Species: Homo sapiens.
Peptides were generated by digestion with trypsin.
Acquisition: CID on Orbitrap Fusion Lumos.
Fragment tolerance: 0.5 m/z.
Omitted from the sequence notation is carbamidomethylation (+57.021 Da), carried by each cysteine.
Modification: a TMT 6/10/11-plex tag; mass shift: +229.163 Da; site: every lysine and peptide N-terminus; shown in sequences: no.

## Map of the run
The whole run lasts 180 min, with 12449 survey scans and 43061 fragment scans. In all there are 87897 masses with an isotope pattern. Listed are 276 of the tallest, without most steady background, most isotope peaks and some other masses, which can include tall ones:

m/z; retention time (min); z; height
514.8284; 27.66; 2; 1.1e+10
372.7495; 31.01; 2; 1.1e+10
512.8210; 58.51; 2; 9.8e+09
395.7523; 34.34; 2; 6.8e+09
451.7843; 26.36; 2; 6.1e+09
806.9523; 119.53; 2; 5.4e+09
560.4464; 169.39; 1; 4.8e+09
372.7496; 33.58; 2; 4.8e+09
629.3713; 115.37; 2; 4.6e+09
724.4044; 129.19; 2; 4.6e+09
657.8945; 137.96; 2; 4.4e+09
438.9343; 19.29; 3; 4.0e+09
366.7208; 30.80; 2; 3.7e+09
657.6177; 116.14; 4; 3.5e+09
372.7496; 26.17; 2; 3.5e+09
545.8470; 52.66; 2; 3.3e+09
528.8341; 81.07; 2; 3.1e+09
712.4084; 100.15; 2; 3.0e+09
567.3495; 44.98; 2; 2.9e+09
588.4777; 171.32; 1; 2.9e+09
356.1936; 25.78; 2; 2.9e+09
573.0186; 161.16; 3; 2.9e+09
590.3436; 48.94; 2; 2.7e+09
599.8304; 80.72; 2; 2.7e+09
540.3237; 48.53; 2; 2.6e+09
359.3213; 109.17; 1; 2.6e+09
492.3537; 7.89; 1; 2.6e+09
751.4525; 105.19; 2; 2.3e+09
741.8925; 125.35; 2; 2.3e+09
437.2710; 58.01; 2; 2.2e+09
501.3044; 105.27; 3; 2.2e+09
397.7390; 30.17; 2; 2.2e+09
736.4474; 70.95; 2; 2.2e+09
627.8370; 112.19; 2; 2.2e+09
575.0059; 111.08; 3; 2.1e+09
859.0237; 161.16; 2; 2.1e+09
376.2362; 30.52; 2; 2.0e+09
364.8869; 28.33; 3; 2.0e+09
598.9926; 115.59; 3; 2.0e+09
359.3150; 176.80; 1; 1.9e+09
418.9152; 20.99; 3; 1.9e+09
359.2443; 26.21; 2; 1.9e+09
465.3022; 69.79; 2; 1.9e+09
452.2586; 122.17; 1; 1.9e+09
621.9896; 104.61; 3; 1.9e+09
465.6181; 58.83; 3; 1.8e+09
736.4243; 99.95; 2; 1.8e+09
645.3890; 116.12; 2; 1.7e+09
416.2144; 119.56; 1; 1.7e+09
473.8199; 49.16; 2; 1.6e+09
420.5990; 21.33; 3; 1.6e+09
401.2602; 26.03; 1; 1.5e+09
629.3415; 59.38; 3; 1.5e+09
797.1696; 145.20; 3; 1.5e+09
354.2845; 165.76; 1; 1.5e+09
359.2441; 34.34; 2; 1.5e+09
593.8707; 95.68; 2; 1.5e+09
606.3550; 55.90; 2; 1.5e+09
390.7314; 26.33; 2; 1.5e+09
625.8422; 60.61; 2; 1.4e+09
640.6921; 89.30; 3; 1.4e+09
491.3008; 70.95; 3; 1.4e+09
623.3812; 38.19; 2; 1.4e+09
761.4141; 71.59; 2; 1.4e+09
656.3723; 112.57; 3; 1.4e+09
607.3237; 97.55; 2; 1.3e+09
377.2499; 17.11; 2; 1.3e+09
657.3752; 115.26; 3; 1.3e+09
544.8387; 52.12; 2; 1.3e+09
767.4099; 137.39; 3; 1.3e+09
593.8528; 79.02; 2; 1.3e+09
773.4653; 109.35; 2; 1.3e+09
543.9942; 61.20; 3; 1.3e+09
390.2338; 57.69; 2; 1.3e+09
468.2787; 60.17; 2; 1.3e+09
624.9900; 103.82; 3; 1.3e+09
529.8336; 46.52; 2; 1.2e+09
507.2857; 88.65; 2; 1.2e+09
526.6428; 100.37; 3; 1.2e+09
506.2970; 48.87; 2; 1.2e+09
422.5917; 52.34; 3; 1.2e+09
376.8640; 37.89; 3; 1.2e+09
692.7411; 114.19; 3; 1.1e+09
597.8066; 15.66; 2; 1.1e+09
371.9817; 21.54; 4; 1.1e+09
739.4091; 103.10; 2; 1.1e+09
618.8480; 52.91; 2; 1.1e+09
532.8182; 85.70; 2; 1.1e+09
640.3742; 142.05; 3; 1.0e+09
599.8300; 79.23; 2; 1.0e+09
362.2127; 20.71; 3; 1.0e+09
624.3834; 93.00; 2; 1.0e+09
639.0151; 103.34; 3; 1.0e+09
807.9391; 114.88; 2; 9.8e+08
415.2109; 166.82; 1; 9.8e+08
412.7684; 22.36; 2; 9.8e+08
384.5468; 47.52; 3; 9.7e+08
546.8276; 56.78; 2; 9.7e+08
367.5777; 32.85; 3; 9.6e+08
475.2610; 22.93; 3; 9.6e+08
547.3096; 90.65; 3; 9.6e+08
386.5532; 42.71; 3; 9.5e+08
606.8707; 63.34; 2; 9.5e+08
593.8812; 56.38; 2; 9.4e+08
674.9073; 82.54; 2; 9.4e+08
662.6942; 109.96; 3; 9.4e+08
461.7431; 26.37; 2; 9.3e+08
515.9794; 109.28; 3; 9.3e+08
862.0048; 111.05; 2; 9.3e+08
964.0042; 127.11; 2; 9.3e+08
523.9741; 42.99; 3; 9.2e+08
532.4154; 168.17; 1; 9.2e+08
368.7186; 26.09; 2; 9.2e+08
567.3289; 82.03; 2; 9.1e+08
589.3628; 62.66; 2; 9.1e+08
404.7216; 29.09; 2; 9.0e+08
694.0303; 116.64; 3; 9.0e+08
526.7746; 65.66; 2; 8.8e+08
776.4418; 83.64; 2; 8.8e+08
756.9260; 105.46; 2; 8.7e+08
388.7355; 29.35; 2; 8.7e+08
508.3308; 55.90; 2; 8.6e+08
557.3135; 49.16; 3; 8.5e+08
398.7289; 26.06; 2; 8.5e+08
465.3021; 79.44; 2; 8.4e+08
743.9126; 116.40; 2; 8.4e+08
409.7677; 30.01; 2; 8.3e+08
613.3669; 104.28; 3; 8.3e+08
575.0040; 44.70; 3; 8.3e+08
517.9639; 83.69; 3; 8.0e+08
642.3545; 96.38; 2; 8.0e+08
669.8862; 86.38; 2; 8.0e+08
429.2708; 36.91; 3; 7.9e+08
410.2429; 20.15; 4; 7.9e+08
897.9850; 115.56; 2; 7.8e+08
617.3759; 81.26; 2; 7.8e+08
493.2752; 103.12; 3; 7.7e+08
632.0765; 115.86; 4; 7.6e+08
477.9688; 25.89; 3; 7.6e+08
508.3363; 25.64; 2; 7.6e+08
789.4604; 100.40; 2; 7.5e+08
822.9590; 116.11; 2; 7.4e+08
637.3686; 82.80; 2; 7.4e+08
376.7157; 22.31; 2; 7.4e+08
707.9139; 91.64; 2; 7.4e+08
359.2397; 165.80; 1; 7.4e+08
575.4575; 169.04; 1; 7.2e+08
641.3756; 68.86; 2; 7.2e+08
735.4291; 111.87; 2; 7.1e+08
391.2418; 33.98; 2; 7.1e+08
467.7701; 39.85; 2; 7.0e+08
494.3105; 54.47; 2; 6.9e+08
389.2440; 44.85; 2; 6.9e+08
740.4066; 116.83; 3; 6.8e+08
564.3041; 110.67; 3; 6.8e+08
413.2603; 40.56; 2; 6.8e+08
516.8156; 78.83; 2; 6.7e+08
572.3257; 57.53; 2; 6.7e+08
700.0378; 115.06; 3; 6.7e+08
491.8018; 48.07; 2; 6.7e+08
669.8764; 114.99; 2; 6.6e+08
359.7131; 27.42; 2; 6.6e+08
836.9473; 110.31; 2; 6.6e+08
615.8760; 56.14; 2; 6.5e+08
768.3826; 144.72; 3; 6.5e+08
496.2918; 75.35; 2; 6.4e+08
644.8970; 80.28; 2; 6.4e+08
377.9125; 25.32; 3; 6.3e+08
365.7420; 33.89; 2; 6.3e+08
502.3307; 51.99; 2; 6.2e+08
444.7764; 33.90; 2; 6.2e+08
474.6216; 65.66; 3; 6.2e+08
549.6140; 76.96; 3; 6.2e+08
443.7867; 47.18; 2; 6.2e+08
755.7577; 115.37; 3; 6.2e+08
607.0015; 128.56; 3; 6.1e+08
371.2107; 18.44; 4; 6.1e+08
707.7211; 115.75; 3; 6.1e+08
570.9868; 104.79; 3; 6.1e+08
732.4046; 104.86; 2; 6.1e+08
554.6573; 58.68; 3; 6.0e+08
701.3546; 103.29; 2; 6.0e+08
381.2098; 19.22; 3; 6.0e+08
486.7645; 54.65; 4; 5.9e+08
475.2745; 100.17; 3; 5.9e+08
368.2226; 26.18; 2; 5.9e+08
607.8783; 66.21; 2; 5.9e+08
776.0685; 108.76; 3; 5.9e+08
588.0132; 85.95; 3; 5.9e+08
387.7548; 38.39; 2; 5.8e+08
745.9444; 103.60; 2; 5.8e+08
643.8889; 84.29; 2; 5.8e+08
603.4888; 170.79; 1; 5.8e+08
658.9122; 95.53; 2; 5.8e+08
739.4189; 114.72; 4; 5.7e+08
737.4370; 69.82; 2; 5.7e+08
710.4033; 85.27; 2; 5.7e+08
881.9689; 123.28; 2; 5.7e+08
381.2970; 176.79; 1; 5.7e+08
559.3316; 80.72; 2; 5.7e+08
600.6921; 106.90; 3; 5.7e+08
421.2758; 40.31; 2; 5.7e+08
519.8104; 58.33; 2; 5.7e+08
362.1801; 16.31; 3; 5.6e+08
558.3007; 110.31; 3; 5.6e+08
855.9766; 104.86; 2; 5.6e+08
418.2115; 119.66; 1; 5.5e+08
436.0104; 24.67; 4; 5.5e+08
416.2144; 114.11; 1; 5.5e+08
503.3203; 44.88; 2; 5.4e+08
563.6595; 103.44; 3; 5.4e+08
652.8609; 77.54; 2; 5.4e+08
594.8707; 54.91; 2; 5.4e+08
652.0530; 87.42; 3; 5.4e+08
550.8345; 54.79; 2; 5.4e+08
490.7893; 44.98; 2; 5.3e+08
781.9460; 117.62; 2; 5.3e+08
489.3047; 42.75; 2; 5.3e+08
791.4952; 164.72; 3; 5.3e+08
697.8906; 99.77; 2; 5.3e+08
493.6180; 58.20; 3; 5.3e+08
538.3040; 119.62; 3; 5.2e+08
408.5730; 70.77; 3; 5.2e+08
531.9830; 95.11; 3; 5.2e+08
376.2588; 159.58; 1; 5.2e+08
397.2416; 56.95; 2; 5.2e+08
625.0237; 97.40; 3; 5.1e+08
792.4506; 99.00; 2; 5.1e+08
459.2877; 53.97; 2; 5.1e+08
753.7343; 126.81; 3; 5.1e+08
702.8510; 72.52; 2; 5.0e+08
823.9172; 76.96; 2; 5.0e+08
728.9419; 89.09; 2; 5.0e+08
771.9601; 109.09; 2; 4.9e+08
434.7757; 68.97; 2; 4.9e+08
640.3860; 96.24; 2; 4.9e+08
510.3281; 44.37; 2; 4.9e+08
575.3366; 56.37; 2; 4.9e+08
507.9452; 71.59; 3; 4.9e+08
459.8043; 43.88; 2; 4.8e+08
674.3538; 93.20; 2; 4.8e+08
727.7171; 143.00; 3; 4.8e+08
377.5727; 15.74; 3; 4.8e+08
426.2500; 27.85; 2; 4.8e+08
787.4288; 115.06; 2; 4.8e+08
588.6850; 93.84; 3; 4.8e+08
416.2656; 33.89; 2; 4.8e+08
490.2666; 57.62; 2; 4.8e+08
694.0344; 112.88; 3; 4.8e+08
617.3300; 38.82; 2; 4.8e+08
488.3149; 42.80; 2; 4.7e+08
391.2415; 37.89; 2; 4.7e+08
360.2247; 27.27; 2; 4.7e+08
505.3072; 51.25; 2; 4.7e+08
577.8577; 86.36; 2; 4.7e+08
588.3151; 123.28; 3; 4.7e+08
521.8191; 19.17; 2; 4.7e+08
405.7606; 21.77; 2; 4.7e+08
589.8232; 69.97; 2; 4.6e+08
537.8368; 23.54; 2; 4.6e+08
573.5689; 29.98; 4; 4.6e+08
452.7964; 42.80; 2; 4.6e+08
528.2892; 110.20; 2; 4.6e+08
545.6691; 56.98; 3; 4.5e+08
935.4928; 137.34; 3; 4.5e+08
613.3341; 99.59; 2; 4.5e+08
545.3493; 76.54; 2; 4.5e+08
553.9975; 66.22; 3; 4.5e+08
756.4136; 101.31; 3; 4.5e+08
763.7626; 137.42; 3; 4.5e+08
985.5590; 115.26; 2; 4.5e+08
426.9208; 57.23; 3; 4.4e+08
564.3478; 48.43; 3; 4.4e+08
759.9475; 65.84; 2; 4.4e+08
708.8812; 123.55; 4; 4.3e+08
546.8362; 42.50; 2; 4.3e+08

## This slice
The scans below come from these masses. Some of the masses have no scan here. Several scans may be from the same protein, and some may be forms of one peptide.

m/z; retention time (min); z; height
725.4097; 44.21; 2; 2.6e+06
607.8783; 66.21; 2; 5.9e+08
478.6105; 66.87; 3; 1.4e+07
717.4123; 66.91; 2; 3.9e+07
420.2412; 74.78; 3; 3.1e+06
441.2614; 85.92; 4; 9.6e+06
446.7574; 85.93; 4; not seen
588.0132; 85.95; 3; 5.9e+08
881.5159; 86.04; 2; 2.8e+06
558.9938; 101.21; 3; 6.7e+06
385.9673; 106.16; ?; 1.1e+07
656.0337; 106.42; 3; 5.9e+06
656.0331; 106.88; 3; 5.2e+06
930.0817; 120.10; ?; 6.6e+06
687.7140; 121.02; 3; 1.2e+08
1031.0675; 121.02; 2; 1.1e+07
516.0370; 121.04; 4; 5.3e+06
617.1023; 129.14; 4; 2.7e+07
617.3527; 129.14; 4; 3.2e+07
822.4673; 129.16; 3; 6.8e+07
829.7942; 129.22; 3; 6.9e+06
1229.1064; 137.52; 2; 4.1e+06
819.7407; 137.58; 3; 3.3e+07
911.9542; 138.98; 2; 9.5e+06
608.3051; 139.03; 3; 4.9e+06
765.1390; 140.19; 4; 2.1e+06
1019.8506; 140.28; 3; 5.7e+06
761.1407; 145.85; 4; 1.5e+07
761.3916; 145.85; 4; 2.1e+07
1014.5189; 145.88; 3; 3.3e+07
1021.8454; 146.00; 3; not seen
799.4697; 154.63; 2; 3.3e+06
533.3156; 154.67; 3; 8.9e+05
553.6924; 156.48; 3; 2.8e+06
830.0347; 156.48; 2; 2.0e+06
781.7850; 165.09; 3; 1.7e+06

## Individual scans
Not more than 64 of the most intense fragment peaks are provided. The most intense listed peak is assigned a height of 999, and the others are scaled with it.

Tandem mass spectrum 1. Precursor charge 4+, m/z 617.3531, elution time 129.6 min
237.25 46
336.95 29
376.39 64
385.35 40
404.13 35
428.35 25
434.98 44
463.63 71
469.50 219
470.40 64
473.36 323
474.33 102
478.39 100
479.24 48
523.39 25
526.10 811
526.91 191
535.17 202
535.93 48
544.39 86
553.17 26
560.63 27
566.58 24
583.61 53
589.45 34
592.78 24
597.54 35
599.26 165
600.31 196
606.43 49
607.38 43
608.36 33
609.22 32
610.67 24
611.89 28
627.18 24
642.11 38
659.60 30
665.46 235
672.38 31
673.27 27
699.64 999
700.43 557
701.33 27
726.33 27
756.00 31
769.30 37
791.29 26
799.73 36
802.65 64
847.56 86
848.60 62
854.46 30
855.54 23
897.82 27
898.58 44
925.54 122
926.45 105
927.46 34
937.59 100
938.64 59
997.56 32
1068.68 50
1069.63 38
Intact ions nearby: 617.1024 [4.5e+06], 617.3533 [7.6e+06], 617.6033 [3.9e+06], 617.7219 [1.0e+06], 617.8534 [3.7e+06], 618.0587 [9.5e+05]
Fragment annotation:
376.39: y1
473.36: y2
544.39: y3
672.38: y4
699.64: y11^2
756.00: y12^2
799.73: y13^2
478.39: b7^2
1068.68: b8
535.17: b8^2
523.39: b3-18
937.59: b7-18
474.33: y2 iso1
938.64: b7-18 iso1
1069.63: b8 iso1
Peptide matches:
1. VPDVEVSLPSVEVDVQAPK via the M+1 peak (0.99)

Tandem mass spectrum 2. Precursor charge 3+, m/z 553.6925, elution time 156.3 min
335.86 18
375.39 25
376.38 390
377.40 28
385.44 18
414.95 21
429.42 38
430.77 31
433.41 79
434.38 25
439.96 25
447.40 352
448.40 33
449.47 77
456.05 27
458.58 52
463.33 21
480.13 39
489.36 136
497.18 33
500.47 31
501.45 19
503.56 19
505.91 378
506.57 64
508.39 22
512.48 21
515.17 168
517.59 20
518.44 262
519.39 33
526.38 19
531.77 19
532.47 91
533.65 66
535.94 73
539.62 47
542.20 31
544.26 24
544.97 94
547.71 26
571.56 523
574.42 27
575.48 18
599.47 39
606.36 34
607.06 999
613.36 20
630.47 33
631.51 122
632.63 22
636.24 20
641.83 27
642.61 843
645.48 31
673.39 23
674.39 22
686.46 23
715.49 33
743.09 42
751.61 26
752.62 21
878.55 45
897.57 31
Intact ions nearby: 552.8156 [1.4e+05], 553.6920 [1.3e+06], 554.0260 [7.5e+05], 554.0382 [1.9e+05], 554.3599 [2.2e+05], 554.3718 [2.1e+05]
Fragment annotation:
376.38: y1
447.40: y2
518.44: y3
631.51: y4
715.49: b5
515.17: b8^2
571.56: b9^2
607.06: b10^2
642.61: b11^2
505.91: b8-18^2
377.40: y1 iso1
448.40: y2 iso1
519.39: y3 iso1
632.63: y4 iso1
Peptide matches:
1. MAVAIISILAAK (0.99)

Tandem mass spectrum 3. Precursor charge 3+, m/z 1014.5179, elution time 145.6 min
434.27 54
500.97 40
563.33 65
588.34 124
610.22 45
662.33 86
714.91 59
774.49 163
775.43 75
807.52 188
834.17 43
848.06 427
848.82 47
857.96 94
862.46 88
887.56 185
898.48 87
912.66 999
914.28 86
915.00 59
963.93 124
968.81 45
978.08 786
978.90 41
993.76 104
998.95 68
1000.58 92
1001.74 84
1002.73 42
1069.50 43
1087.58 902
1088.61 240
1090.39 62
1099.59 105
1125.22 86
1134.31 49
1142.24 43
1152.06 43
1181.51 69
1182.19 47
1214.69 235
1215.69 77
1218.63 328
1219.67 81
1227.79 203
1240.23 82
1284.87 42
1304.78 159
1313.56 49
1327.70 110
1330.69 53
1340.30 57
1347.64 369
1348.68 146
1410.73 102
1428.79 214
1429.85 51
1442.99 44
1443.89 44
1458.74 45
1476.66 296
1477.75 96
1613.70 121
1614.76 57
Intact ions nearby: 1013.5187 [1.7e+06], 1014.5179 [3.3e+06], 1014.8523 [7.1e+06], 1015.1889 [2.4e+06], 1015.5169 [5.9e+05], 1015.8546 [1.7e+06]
Fragment annotation:
434.27: y4
563.33: y5
662.33: y6
862.46: y8
1087.58: y10
1218.63: y11
1347.64: y12
1476.66: y13
1613.70: y14
807.52: y14^2
857.96: y15^2
914.28: y16^2
1227.79: y22^2
1313.56: y24^2
588.34: b3
887.56: b6
1000.58: b7
1099.59: b8
1214.69: b9
1327.70: b10
1428.79: b11
714.91: b11^2
848.06: b13^2
912.66: b14^2
978.08: b15^2
1134.31: b18^2
1240.23: b20^2
1340.30: b22^2
1458.74: y13-18
1410.73: b11-18
1125.22: b18-18^2
774.49: b5 or b12-18^2
1304.78: b21^2 or y24-18^2
1088.61: y10 iso1
1215.69: b9 iso1
1219.67: y11 iso1
1348.68: y12 iso1
1429.85: b11 iso1
1477.75: y13 iso1
1614.76: y14 iso1
Peptide matches:
1. WGDSVLLVDLTHEEMPQSIVEATSR (0.99)

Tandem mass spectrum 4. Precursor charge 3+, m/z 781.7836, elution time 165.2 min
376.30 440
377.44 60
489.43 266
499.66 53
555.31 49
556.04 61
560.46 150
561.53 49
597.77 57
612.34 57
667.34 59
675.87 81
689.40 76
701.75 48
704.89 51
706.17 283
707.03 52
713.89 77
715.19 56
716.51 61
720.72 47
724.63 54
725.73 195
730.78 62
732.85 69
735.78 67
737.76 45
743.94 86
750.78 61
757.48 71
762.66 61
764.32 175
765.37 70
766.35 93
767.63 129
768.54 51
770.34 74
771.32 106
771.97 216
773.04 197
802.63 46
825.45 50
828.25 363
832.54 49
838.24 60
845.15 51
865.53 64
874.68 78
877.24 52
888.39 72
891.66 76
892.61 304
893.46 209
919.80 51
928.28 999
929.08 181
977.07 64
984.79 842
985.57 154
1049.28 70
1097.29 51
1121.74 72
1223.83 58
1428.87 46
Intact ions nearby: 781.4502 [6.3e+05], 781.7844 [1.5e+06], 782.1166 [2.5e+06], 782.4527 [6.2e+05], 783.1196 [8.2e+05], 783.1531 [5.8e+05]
Fragment annotation:
376.30: y1
489.43: y2
560.46: y3
689.40: y4
802.63: y5
767.63: b5
1428.87: b11
771.32: b12^2
828.25: b13^2
892.61: b14^2
928.28: b15^2
984.79: b16^2
706.17: b11-18^2
377.44: y1 iso1
561.53: y3 iso1
768.54: b5 iso1
Peptide matches:
1. VFGSFAENLSFLLEALK (0.90)

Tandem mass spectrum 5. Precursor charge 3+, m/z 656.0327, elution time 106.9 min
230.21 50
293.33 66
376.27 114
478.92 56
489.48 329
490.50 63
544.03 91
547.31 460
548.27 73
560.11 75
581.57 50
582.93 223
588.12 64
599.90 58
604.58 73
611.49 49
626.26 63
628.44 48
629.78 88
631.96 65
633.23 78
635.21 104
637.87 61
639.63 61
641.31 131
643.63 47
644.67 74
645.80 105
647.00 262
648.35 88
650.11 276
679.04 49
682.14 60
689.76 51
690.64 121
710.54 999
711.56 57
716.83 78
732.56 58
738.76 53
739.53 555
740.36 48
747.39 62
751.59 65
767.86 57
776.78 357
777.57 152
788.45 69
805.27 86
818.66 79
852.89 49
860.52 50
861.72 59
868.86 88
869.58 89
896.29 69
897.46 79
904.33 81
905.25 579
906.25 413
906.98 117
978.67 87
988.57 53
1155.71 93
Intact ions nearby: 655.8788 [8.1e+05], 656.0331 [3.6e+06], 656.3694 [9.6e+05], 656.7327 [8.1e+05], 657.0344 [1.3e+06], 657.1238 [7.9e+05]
Fragment annotation:
376.27: y1
489.48: y2
978.67: y7
710.54: y11^2
818.66: y13^2
547.31: b3
747.39: b5
860.52: b6
988.57: b7
635.21: b10^2
739.53: b12^2
582.93: b9-18^2
650.11: precursor-18^3
490.50: y2 iso1
548.27: b3 iso1
Peptide matches:
1. TTDLSIQPPSADLK, carrying a sodium ion in place of a proton (+21.982 Da) at an undetermined site (0.90)

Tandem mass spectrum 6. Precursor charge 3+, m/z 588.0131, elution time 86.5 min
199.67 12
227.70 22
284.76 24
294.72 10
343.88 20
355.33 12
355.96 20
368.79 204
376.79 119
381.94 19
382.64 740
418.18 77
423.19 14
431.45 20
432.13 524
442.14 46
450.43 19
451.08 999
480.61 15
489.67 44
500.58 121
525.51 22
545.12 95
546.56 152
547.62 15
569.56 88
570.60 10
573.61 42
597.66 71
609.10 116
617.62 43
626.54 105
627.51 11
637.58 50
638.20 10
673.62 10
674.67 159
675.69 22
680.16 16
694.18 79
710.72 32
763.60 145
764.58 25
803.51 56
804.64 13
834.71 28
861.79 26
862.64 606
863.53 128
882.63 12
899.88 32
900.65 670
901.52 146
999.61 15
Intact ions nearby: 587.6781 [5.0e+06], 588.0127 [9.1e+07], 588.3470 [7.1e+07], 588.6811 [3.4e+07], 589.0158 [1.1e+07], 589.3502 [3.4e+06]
Fragment annotation:
546.56: y3
617.62: y4
674.67: y5
803.51: y6
900.65: y7
451.08: y7^2
500.58: y8^2
597.66: y10^2
710.72: y12^2
569.56: b3
626.54: b4
763.60: b5
382.64: b5^2
862.64: b6
432.13: b6^2
545.12: b8^2
573.61: b9^2
609.10: b10^2
637.58: b11^2
694.18: b12^2
547.62: y3 iso1
570.60: b3 iso1
627.51: b4 iso1
675.69: y5 iso1
764.58: b5 iso1
804.64: y6 iso1
863.53: b6 iso1
901.52: y7 iso1
Peptide matches:
1. LPEGHVPEGAGLK (0.99)

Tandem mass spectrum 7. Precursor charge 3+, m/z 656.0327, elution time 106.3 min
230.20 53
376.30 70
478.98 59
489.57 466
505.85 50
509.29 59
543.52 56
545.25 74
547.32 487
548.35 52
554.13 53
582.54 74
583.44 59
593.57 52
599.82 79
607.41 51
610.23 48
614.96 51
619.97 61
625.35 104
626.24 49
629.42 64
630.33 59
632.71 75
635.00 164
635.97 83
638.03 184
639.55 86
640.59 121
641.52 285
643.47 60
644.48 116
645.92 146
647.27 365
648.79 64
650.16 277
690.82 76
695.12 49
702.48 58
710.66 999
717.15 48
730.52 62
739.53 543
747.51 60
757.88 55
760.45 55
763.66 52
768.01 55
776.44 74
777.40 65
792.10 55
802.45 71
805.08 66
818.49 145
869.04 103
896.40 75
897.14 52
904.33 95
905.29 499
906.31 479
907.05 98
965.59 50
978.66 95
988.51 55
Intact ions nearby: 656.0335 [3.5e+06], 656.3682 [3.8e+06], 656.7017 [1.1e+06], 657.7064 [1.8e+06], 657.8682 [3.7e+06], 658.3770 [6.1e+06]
The same precursor as scan 5. The peaks in common include scan 5's b5, b7, b12^2, y1, y2, y7, y11^2 and y13^2.
Fragment annotation:
376.30: y1
489.57: y2
978.66: y7
554.13: y8^2
710.66: y11^2
768.01: y12^2
818.49: y13^2
547.32: b3
747.51: b5
988.51: b7
739.53: b12^2
650.16: precursor-18^3
548.35: b3 iso1
Peptide matches:
1. TTDLSIQPPSADLK + a sodium ion in place of a proton (+21.982 Da) (site open) (0.90)

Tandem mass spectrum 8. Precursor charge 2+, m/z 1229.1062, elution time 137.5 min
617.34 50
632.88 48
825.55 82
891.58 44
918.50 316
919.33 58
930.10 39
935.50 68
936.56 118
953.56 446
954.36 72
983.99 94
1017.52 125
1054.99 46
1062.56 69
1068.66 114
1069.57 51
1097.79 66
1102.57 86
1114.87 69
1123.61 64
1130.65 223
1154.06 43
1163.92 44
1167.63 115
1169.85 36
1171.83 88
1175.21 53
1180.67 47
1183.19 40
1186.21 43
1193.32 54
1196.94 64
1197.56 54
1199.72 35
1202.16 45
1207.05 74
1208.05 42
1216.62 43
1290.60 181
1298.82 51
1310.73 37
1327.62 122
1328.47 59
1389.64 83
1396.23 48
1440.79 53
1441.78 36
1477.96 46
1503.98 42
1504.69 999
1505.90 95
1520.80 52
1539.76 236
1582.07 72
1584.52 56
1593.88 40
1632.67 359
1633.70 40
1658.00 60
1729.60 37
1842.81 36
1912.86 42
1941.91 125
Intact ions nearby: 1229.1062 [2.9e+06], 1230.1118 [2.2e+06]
Fragment annotation:
825.55: y7
953.56: y8
1068.66: y9
1167.63: y10
1327.62: y11
1440.79: y12
1539.76: y13
617.34: b3
918.50: b5
1017.52: b6
1130.65: b7
1290.60: b8
1389.64: b9
1504.69: b10
1632.67: b11
1842.81: b13
1941.91: b14
935.50: y8-18
936.56: y8-17
1102.57: a7
919.33: b5 iso1
954.36: y8 iso1
1069.57: y9 iso1
1328.47: y11 iso1
1441.78: y12 iso1
1633.70: b11 iso1
Peptide matches:
1. NLCWDVLCVDQPLVEDPR (0.99)

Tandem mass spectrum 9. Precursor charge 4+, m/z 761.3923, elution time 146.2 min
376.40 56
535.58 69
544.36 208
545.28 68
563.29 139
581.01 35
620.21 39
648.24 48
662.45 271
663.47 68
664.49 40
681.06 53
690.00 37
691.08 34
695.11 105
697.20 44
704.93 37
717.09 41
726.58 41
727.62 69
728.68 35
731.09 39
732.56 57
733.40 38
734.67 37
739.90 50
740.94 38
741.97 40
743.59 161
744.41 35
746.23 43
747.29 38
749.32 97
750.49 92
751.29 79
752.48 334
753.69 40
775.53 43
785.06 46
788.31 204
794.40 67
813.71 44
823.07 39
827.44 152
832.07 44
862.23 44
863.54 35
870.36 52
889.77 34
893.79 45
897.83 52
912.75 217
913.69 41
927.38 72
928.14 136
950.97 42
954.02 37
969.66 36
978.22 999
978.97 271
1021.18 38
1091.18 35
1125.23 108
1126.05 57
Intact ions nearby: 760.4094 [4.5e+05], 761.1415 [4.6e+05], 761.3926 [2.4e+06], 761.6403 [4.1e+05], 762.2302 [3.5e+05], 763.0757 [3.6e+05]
Fragment annotation:
563.29: y5
662.45: y6
775.53: y7
544.36: y10^2
912.75: b14^2
978.22: b15^2
1125.23: b18-18^2
663.47: y6 iso1
Peptide matches:
1. WGDSVLLVDLTHEEMPQSIVEATSR via the M+1 peak (0.75)

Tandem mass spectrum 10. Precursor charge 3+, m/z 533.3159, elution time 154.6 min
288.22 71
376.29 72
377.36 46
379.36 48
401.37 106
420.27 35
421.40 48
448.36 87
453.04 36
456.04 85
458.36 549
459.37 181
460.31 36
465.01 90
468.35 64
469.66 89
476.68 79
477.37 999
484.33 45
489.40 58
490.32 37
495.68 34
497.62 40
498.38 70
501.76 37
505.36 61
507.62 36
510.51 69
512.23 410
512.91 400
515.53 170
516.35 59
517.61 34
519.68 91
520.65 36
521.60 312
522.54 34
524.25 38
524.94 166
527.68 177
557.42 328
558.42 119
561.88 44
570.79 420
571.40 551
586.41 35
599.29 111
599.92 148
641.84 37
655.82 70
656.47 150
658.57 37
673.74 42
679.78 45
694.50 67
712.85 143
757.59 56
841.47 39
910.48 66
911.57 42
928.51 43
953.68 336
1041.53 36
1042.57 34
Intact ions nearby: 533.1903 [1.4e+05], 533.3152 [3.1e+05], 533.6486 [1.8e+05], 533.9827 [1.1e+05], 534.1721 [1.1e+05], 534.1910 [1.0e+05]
Fragment annotation:
288.22: y2
401.37: y3
458.36: y4
557.42: y5
757.59: y7
379.36: y7^2
453.04: y8^2
694.50: b4
841.47: b5
928.51: b6
465.01: b6^2
1041.53: b7
521.60: b7^2
570.79: b8^2
599.29: b9^2
712.85: b11^2
456.04: b6-18^2
512.23: b7-18^2
527.68: precursor-18^3
459.37: y4 iso1
558.42: y5 iso1
Peptide matches:
1. MLGYFSLVGLLR (0.99)

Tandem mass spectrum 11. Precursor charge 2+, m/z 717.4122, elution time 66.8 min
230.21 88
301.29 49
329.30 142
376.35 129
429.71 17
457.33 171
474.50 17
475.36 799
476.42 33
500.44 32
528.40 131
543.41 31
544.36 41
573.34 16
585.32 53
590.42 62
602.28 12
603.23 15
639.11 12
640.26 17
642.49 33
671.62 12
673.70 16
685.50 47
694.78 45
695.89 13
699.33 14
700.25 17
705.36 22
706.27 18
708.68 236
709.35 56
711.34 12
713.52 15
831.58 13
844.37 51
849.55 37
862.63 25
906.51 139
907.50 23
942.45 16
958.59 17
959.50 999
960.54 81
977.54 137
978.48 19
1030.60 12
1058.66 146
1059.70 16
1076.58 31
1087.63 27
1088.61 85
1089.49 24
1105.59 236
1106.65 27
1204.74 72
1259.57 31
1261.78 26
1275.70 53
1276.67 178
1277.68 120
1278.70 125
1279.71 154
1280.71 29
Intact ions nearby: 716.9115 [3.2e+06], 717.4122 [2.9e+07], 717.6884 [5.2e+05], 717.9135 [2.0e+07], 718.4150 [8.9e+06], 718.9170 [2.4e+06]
Fragment annotation:
376.35: y1
475.36: y2
590.42: y3
849.55: y5
906.51: y6
977.54: y7
1105.59: y8
329.30: b1
457.33: b2
528.40: b3
585.32: b4
844.37: b6
959.50: b7
1058.66: b8
1087.63: y8-18
1088.61: y8-17
544.36: y8-18^2
301.29: a1
500.44: a3
685.50: a5
708.68: precursor-18^2
476.42: y2 iso1
907.50: y6 iso1
978.48: y7 iso1
1059.70: b8 iso1
1089.49: y8-17 iso1
1106.65: y8 iso1
Peptide matches:
1. VQAGQMDVK (0.99)

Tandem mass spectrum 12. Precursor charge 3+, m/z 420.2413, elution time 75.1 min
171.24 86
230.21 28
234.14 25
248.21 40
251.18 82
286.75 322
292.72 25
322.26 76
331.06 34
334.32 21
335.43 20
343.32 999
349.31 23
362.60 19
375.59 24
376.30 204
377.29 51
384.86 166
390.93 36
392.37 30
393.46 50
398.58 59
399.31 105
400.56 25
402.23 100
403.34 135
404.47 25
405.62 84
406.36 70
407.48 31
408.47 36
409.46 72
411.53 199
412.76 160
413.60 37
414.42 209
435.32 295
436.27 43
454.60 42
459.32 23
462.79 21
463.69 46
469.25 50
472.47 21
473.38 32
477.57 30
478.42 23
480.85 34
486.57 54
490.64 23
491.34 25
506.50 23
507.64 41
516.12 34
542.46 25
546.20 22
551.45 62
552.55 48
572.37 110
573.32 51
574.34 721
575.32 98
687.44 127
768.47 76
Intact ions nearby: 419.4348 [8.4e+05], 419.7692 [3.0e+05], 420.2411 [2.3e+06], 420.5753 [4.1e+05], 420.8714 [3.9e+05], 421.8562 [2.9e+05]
Fragment annotation:
322.26: y2
435.32: y3
572.37: y4
286.75: y4^2
343.32: y5^2
459.32: b2
574.34: b3
687.44: b4
414.42: precursor-18^3
436.27: y3 iso1
573.32: y4 iso1
575.32: b3 iso1
Peptide matches:
1. TQDIHIFR (0.99)

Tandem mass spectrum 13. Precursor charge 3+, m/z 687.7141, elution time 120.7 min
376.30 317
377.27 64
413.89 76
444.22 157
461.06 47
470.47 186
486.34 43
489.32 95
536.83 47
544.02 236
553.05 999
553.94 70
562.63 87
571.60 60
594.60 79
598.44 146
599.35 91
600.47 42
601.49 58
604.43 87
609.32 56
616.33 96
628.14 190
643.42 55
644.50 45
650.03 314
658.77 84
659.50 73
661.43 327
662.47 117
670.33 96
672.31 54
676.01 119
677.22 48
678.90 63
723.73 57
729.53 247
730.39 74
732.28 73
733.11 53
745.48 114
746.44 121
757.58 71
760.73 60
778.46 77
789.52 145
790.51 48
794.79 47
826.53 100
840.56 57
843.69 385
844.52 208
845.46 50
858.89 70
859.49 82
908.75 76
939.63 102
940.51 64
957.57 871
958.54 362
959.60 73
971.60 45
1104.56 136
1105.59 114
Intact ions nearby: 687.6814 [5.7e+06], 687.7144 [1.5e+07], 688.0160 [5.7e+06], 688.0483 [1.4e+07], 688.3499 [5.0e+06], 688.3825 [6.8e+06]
Fragment annotation:
376.30: y1
489.32: y2
604.43: y3
661.43: y4
789.52: y5
1104.56: y8
553.05: y8^2
609.32: y9^2
757.58: b5
957.57: b7
729.53: b12^2
843.69: b14^2
643.42: y4-18
544.02: y8-18^2
826.53: b6-18
470.47: b7-18^2
616.33: a4
377.27: y1 iso1
662.47: y4 iso1
790.51: y5 iso1
958.54: b7 iso1
1105.59: y8 iso1
Peptide matches:
1. VEADLSLPSMQGDLK (0.45)
2. VEAEVSLPSMQGDLK (0.40)

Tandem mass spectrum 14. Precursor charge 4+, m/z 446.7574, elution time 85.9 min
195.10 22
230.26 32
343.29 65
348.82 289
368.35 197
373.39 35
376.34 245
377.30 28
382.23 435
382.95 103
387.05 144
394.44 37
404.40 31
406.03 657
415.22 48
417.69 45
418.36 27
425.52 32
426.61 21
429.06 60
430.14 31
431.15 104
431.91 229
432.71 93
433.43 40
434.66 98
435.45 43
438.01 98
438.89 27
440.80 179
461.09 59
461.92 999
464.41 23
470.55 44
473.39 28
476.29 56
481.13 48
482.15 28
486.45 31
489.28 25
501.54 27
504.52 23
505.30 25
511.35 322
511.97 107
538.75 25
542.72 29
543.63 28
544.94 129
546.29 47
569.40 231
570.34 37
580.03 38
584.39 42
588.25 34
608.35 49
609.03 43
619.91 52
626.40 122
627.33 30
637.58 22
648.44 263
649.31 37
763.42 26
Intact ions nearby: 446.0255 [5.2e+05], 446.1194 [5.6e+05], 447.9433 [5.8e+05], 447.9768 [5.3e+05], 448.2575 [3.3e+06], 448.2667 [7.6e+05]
Fragment annotation: none
Peptide matches: not identified

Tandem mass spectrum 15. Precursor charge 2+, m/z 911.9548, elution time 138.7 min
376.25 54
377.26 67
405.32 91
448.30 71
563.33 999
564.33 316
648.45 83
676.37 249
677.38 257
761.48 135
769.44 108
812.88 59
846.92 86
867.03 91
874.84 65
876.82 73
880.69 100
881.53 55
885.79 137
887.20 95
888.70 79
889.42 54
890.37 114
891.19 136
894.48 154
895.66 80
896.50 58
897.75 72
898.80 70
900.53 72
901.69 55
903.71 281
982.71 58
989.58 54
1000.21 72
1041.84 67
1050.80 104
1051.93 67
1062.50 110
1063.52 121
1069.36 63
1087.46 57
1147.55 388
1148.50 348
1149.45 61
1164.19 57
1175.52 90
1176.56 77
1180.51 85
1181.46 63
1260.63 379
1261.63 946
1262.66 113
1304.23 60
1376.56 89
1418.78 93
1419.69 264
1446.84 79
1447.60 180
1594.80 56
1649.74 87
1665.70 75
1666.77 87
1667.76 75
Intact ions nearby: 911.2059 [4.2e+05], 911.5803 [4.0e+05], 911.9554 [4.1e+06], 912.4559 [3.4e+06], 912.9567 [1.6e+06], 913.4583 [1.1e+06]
Fragment annotation:
405.32: y3
761.48: y6
890.37: y7
1147.55: y9
1260.63: y10
1446.84: y12
377.26: b1
448.30: b2
563.33: b3
676.37: b4
1062.50: b7
1175.52: b8
1418.78: b10
648.45: a4 or y5
564.33: b3 iso1
1148.50: y9 iso1
1176.56: b8 iso1
Peptide matches:
1. FADLPCELQDMVR (0.99)

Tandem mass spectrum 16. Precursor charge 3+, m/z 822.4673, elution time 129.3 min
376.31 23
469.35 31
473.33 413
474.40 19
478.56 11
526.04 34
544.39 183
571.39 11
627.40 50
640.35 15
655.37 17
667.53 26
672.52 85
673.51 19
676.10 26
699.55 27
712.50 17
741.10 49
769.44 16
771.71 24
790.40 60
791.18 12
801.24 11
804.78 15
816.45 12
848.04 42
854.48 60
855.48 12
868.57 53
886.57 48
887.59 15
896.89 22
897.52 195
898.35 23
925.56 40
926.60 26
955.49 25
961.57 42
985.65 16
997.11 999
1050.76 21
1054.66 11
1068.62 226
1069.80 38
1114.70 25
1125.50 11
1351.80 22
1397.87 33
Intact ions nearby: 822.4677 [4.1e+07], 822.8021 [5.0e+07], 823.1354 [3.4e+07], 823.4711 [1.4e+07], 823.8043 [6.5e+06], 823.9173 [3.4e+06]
Fragment annotation:
376.31: y1
473.33: y2
544.39: y3
672.52: y4
886.57: y6
985.65: y7
1114.70: y8
1397.87: y11
699.55: y11^2
769.44: b5
955.49: b7
1068.62: b8
1351.80: b11
741.10: b12^2
848.04: b14^2
897.52: b15^2
961.57: b16^2
997.11: b17^2
667.53: b11-18^2
474.40: y2 iso1
673.51: y4 iso1
887.59: y6 iso1
1069.80: b8 iso1
Peptide matches:
1. VPDVEVSLPSVEVDVQAPK (0.99)

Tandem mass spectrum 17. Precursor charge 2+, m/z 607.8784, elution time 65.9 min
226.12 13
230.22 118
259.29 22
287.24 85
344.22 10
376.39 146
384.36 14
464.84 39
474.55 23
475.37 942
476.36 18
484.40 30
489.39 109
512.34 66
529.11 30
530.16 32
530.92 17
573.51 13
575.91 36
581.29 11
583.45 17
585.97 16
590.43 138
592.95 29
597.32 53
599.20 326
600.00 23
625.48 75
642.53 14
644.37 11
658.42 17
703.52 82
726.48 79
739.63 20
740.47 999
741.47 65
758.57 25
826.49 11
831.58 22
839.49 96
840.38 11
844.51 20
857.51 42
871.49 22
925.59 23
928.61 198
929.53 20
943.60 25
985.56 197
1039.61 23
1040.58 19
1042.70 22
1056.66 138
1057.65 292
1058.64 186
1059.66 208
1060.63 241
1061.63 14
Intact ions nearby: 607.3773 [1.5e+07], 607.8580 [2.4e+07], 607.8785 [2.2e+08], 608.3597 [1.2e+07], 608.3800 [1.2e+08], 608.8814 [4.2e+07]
Fragment annotation:
376.39: y1
475.37: y2
590.43: y3
703.52: y4
831.58: y5
928.61: y6
464.84: y6^2
287.24: b1
512.34: b3
625.48: b4
740.47: b5
839.49: b6
259.29: a1
484.40: a3
599.20: precursor-18^2
476.36: y2 iso1
741.47: b5 iso1
840.38: b6 iso1
929.53: y6 iso1
Peptide matches:
1. GPQIDVK (0.50)
2. GPQLDVK (0.50)

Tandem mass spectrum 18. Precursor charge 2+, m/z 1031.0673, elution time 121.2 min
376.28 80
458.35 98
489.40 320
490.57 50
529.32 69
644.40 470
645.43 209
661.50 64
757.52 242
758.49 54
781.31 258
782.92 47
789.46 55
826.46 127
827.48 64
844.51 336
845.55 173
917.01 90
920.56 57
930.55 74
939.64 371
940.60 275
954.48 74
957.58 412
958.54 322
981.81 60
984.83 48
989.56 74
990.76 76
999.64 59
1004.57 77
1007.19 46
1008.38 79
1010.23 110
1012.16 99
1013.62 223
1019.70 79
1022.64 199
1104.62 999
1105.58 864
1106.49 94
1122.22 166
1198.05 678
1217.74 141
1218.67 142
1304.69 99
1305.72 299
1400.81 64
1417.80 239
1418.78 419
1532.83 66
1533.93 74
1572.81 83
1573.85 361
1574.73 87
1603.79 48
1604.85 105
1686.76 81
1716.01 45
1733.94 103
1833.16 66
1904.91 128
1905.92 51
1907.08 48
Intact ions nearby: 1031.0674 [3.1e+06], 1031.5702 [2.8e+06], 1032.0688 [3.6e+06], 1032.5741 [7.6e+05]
Fragment annotation:
376.28: y1
489.40: y2
661.50: y4
789.46: y5
920.56: y6
1104.62: y8
1217.74: y9
1304.69: y10
1417.80: y11
1532.83: y12
1603.79: y13
458.35: b2
529.32: b3
644.40: b4
757.52: b5
844.51: b6
957.58: b7
1572.81: b13
989.56: y7-18
1716.01: y14-17
826.46: b6-18
939.64: b7-18
490.57: y2 iso1
645.43: b4 iso1
758.49: b5 iso1
845.55: b6 iso1
940.60: b7-18 iso1
958.54: b7 iso1
1105.58: y8 iso1
1533.93: y12 iso1
Peptide matches:
1. VEADLSLPSMQGDLK (0.99)

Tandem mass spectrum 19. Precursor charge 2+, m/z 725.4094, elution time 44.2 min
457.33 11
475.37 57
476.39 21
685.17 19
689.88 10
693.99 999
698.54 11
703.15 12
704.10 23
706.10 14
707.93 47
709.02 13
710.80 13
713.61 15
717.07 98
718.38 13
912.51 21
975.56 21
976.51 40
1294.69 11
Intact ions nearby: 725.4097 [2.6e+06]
Fragment annotation:
475.37: y2
976.51: y7-17
476.39: y2 iso1
Peptide matches:
1. VQAGQM(ox)DVK (0.90)

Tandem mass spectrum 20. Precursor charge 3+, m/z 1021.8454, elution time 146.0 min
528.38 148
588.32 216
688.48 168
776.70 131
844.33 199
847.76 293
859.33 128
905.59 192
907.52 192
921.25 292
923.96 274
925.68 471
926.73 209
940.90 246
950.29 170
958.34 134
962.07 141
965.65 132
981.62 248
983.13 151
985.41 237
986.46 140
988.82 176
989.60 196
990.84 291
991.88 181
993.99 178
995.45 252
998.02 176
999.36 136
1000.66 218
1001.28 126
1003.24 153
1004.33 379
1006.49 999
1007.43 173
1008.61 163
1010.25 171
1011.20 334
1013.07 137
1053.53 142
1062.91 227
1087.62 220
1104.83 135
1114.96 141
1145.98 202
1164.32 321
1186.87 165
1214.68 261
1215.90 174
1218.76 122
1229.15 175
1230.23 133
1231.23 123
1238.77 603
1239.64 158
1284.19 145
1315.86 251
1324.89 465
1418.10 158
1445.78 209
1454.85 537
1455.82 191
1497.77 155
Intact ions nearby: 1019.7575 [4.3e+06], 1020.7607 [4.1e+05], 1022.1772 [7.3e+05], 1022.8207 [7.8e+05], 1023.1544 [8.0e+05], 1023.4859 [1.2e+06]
Fragment annotation:
1087.62: y10
1218.76: y11
925.68: y16^2
983.13: y17^2
1238.77: y22^2
1324.89: y24^2
588.32: b3
1000.66: b7
1214.68: b9
923.96: b14^2
1315.86: b21^2 or y24-18^2
Peptide matches:
1. WGDSVLLVDLTHEEMPQSIVEATSR, carrying a sodium ion in place of a proton (+21.982 Da) at an undetermined site (0.40)

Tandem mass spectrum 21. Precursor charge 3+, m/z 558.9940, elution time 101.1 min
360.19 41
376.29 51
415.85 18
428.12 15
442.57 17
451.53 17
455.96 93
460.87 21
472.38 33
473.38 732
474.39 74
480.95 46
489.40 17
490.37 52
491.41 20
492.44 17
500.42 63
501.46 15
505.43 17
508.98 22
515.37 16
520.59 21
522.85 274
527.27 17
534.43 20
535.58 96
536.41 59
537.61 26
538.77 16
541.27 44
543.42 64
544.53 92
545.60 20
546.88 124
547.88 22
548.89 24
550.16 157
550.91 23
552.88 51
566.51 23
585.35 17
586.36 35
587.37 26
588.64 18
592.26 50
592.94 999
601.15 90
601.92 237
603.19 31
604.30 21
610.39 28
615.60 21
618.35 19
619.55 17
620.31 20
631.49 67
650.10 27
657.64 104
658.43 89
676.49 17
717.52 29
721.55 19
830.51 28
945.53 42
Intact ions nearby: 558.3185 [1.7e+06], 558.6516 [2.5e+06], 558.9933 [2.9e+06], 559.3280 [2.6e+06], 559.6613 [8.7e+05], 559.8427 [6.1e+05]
Fragment annotation:
376.29: y1
473.38: y2
544.53: y3
631.49: y4
717.52: b5
830.51: b6
945.53: b7
522.85: b8^2
601.92: b10^2
592.94: b10-18^2
474.39: y2 iso1
545.60: y3 iso1
Peptide matches:
1. SIEASLDVSAPK (0.98)

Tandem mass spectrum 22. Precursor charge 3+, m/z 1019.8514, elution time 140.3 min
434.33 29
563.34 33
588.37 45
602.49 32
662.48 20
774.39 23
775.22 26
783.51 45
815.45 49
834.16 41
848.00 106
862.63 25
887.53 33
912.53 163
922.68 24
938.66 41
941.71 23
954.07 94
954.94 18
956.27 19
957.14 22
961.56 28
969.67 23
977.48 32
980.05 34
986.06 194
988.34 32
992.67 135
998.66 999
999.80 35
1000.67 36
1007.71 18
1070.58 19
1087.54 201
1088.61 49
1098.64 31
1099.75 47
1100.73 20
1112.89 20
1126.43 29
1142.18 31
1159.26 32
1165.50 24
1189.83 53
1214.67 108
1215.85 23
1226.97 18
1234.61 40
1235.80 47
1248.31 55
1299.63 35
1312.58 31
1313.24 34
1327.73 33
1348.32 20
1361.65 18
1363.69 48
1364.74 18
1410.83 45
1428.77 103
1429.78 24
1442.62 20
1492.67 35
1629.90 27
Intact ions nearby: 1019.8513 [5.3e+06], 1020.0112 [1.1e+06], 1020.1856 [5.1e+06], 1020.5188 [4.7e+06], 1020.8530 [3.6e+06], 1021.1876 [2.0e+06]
Against scan 3, the neutral mass is about 16.00 Da heavier. Shared peaks include scan 3's b10, b11, b13^2, b14^2, y4, y5, y6 and y10. Moved by the same mass, divided by the ion's charge: that scan's b15^2 to 986.06, b18^2 to 1142.18, b20^2 to 1248.31, y11 to 1234.61, y12 to 1363.69.
Fragment annotation:
434.33: y4
563.34: y5
662.48: y6
1087.54: y10
1234.61: y11
1363.69: y12
1492.67: y13
1629.90: y14
815.45: y14^2
922.68: y16^2
980.05: y17^2
1235.80: y22^2
588.37: b3
774.39: b5
887.53: b6
1000.67: b7
1099.75: b8
1214.67: b9
1327.73: b10
1428.77: b11
783.51: b12^2
848.00: b13^2
912.53: b14^2
986.06: b15^2
1098.64: b17^2
1142.18: b18^2
1248.31: b20^2
1410.83: b11-18
1088.61: y10 iso1
1100.73: b8 iso1
1215.85: b9 iso1
1364.74: y12 iso1
1429.78: b11 iso1
Peptide matches:
1. WGDSVLLVDLTHEEM(ox)PQSIVEATSR (0.99)

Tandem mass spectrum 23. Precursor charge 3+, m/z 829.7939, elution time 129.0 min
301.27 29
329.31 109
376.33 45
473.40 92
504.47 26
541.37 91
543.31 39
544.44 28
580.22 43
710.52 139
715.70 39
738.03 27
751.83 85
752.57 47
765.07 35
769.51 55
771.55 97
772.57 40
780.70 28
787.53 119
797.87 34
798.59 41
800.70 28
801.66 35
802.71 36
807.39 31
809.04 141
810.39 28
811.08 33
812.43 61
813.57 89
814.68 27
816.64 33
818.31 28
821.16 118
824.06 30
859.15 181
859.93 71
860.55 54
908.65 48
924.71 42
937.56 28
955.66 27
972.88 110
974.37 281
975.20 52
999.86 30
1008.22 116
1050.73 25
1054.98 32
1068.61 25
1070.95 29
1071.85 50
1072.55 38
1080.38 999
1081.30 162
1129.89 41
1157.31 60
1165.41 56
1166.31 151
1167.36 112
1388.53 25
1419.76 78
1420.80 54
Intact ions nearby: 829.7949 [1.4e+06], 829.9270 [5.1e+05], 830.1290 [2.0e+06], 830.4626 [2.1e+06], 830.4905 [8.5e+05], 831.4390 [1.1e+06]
Fragment annotation: none
Peptide matches: unidentified

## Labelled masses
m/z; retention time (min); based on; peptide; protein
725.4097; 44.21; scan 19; VQAGQM(ox)DVK; AHNAK2
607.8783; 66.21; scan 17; GPQIDVK (I or L uncertain); AHNAK2
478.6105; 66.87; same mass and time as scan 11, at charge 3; VQAGQMDVK; AHNAK2
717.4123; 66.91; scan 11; VQAGQMDVK; AHNAK2
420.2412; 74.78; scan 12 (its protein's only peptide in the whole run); TQDIHIFR; ATP9B (rests on one peptide)
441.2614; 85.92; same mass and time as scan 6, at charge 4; LPEGHVPEGAGLK; AHNAK2
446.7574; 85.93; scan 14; no label; -
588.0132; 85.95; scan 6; LPEGHVPEGAGLK; AHNAK2
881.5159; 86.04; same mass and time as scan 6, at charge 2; LPEGHVPEGAGLK; AHNAK2
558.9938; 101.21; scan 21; SIEASLDVSAPK; AHNAK2
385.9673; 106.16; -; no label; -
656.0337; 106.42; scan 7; TTDLSIQPPSADLK + a sodium ion in place of a proton (+21.982 Da) (site open); AHNAK2
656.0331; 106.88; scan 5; TTDLSIQPPSADLK, carrying a sodium ion in place of a proton (+21.982 Da) at an undetermined site; AHNAK2
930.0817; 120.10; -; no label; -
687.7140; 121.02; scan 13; VEADLSLPSMQGDLK (only a guess); AHNAK2, if the peptide is right
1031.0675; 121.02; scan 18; VEADLSLPSMQGDLK; AHNAK2
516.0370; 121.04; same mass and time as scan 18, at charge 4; VEADLSLPSMQGDLK; AHNAK2
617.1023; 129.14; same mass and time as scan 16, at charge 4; VPDVEVSLPSVEVDVQAPK; AHNAK2
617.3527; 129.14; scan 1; VPDVEVSLPSVEVDVQAPK via the M+1 peak; AHNAK2
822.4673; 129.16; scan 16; VPDVEVSLPSVEVDVQAPK; AHNAK2
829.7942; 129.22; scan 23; no label; -
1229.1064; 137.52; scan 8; NLCWDVLCVDQPLVEDPR; MAN2B1
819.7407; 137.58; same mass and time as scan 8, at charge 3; NLCWDVLCVDQPLVEDPR; MAN2B1
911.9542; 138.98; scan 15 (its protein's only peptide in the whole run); FADLPCELQDMVR; TJAP1 (rests on one peptide)
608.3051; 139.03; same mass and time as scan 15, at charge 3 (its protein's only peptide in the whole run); FADLPCELQDMVR; TJAP1 (rests on one peptide)
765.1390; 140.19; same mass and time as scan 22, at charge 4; WGDSVLLVDLTHEEM(ox)PQSIVEATSR; MRPL4
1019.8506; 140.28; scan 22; WGDSVLLVDLTHEEM(ox)PQSIVEATSR; MRPL4
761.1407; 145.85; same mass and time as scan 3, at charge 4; WGDSVLLVDLTHEEMPQSIVEATSR; MRPL4
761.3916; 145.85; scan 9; WGDSVLLVDLTHEEMPQSIVEATSR via the M+1 peak (uncertain); MRPL4, if the peptide is right
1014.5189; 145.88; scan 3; WGDSVLLVDLTHEEMPQSIVEATSR; MRPL4
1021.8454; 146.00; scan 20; WGDSVLLVDLTHEEMPQSIVEATSR with a sodium ion in place of a proton (+21.982 Da); the site is not settled (only a guess); MRPL4, if the peptide is right
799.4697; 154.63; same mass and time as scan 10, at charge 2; MLGYFSLVGLLR; EIF3L
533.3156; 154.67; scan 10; MLGYFSLVGLLR; EIF3L
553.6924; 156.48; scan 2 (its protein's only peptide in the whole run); MAVAIISILAAK; ZYG11B (rests on one peptide)
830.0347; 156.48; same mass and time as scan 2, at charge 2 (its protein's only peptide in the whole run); MAVAIISILAAK; ZYG11B (rests on one peptide)
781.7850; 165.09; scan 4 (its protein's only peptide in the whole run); VFGSFAENLSFLLEALK; ORC4 (rests on one peptide)

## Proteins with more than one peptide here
- Scans 1, 5, 6, 7, 11, 16, 17, 18, 19 and 21: 7 peptides of Protein AHNAK2 (AHNAK2, Q8IVF2). These scans cover residues 933-939, 1028-1042, 2033-2046, 2056-2068, 3491-3502, 3594-3612 and 3697-3705 of its 5795 residues. Scan 13 may belong here too.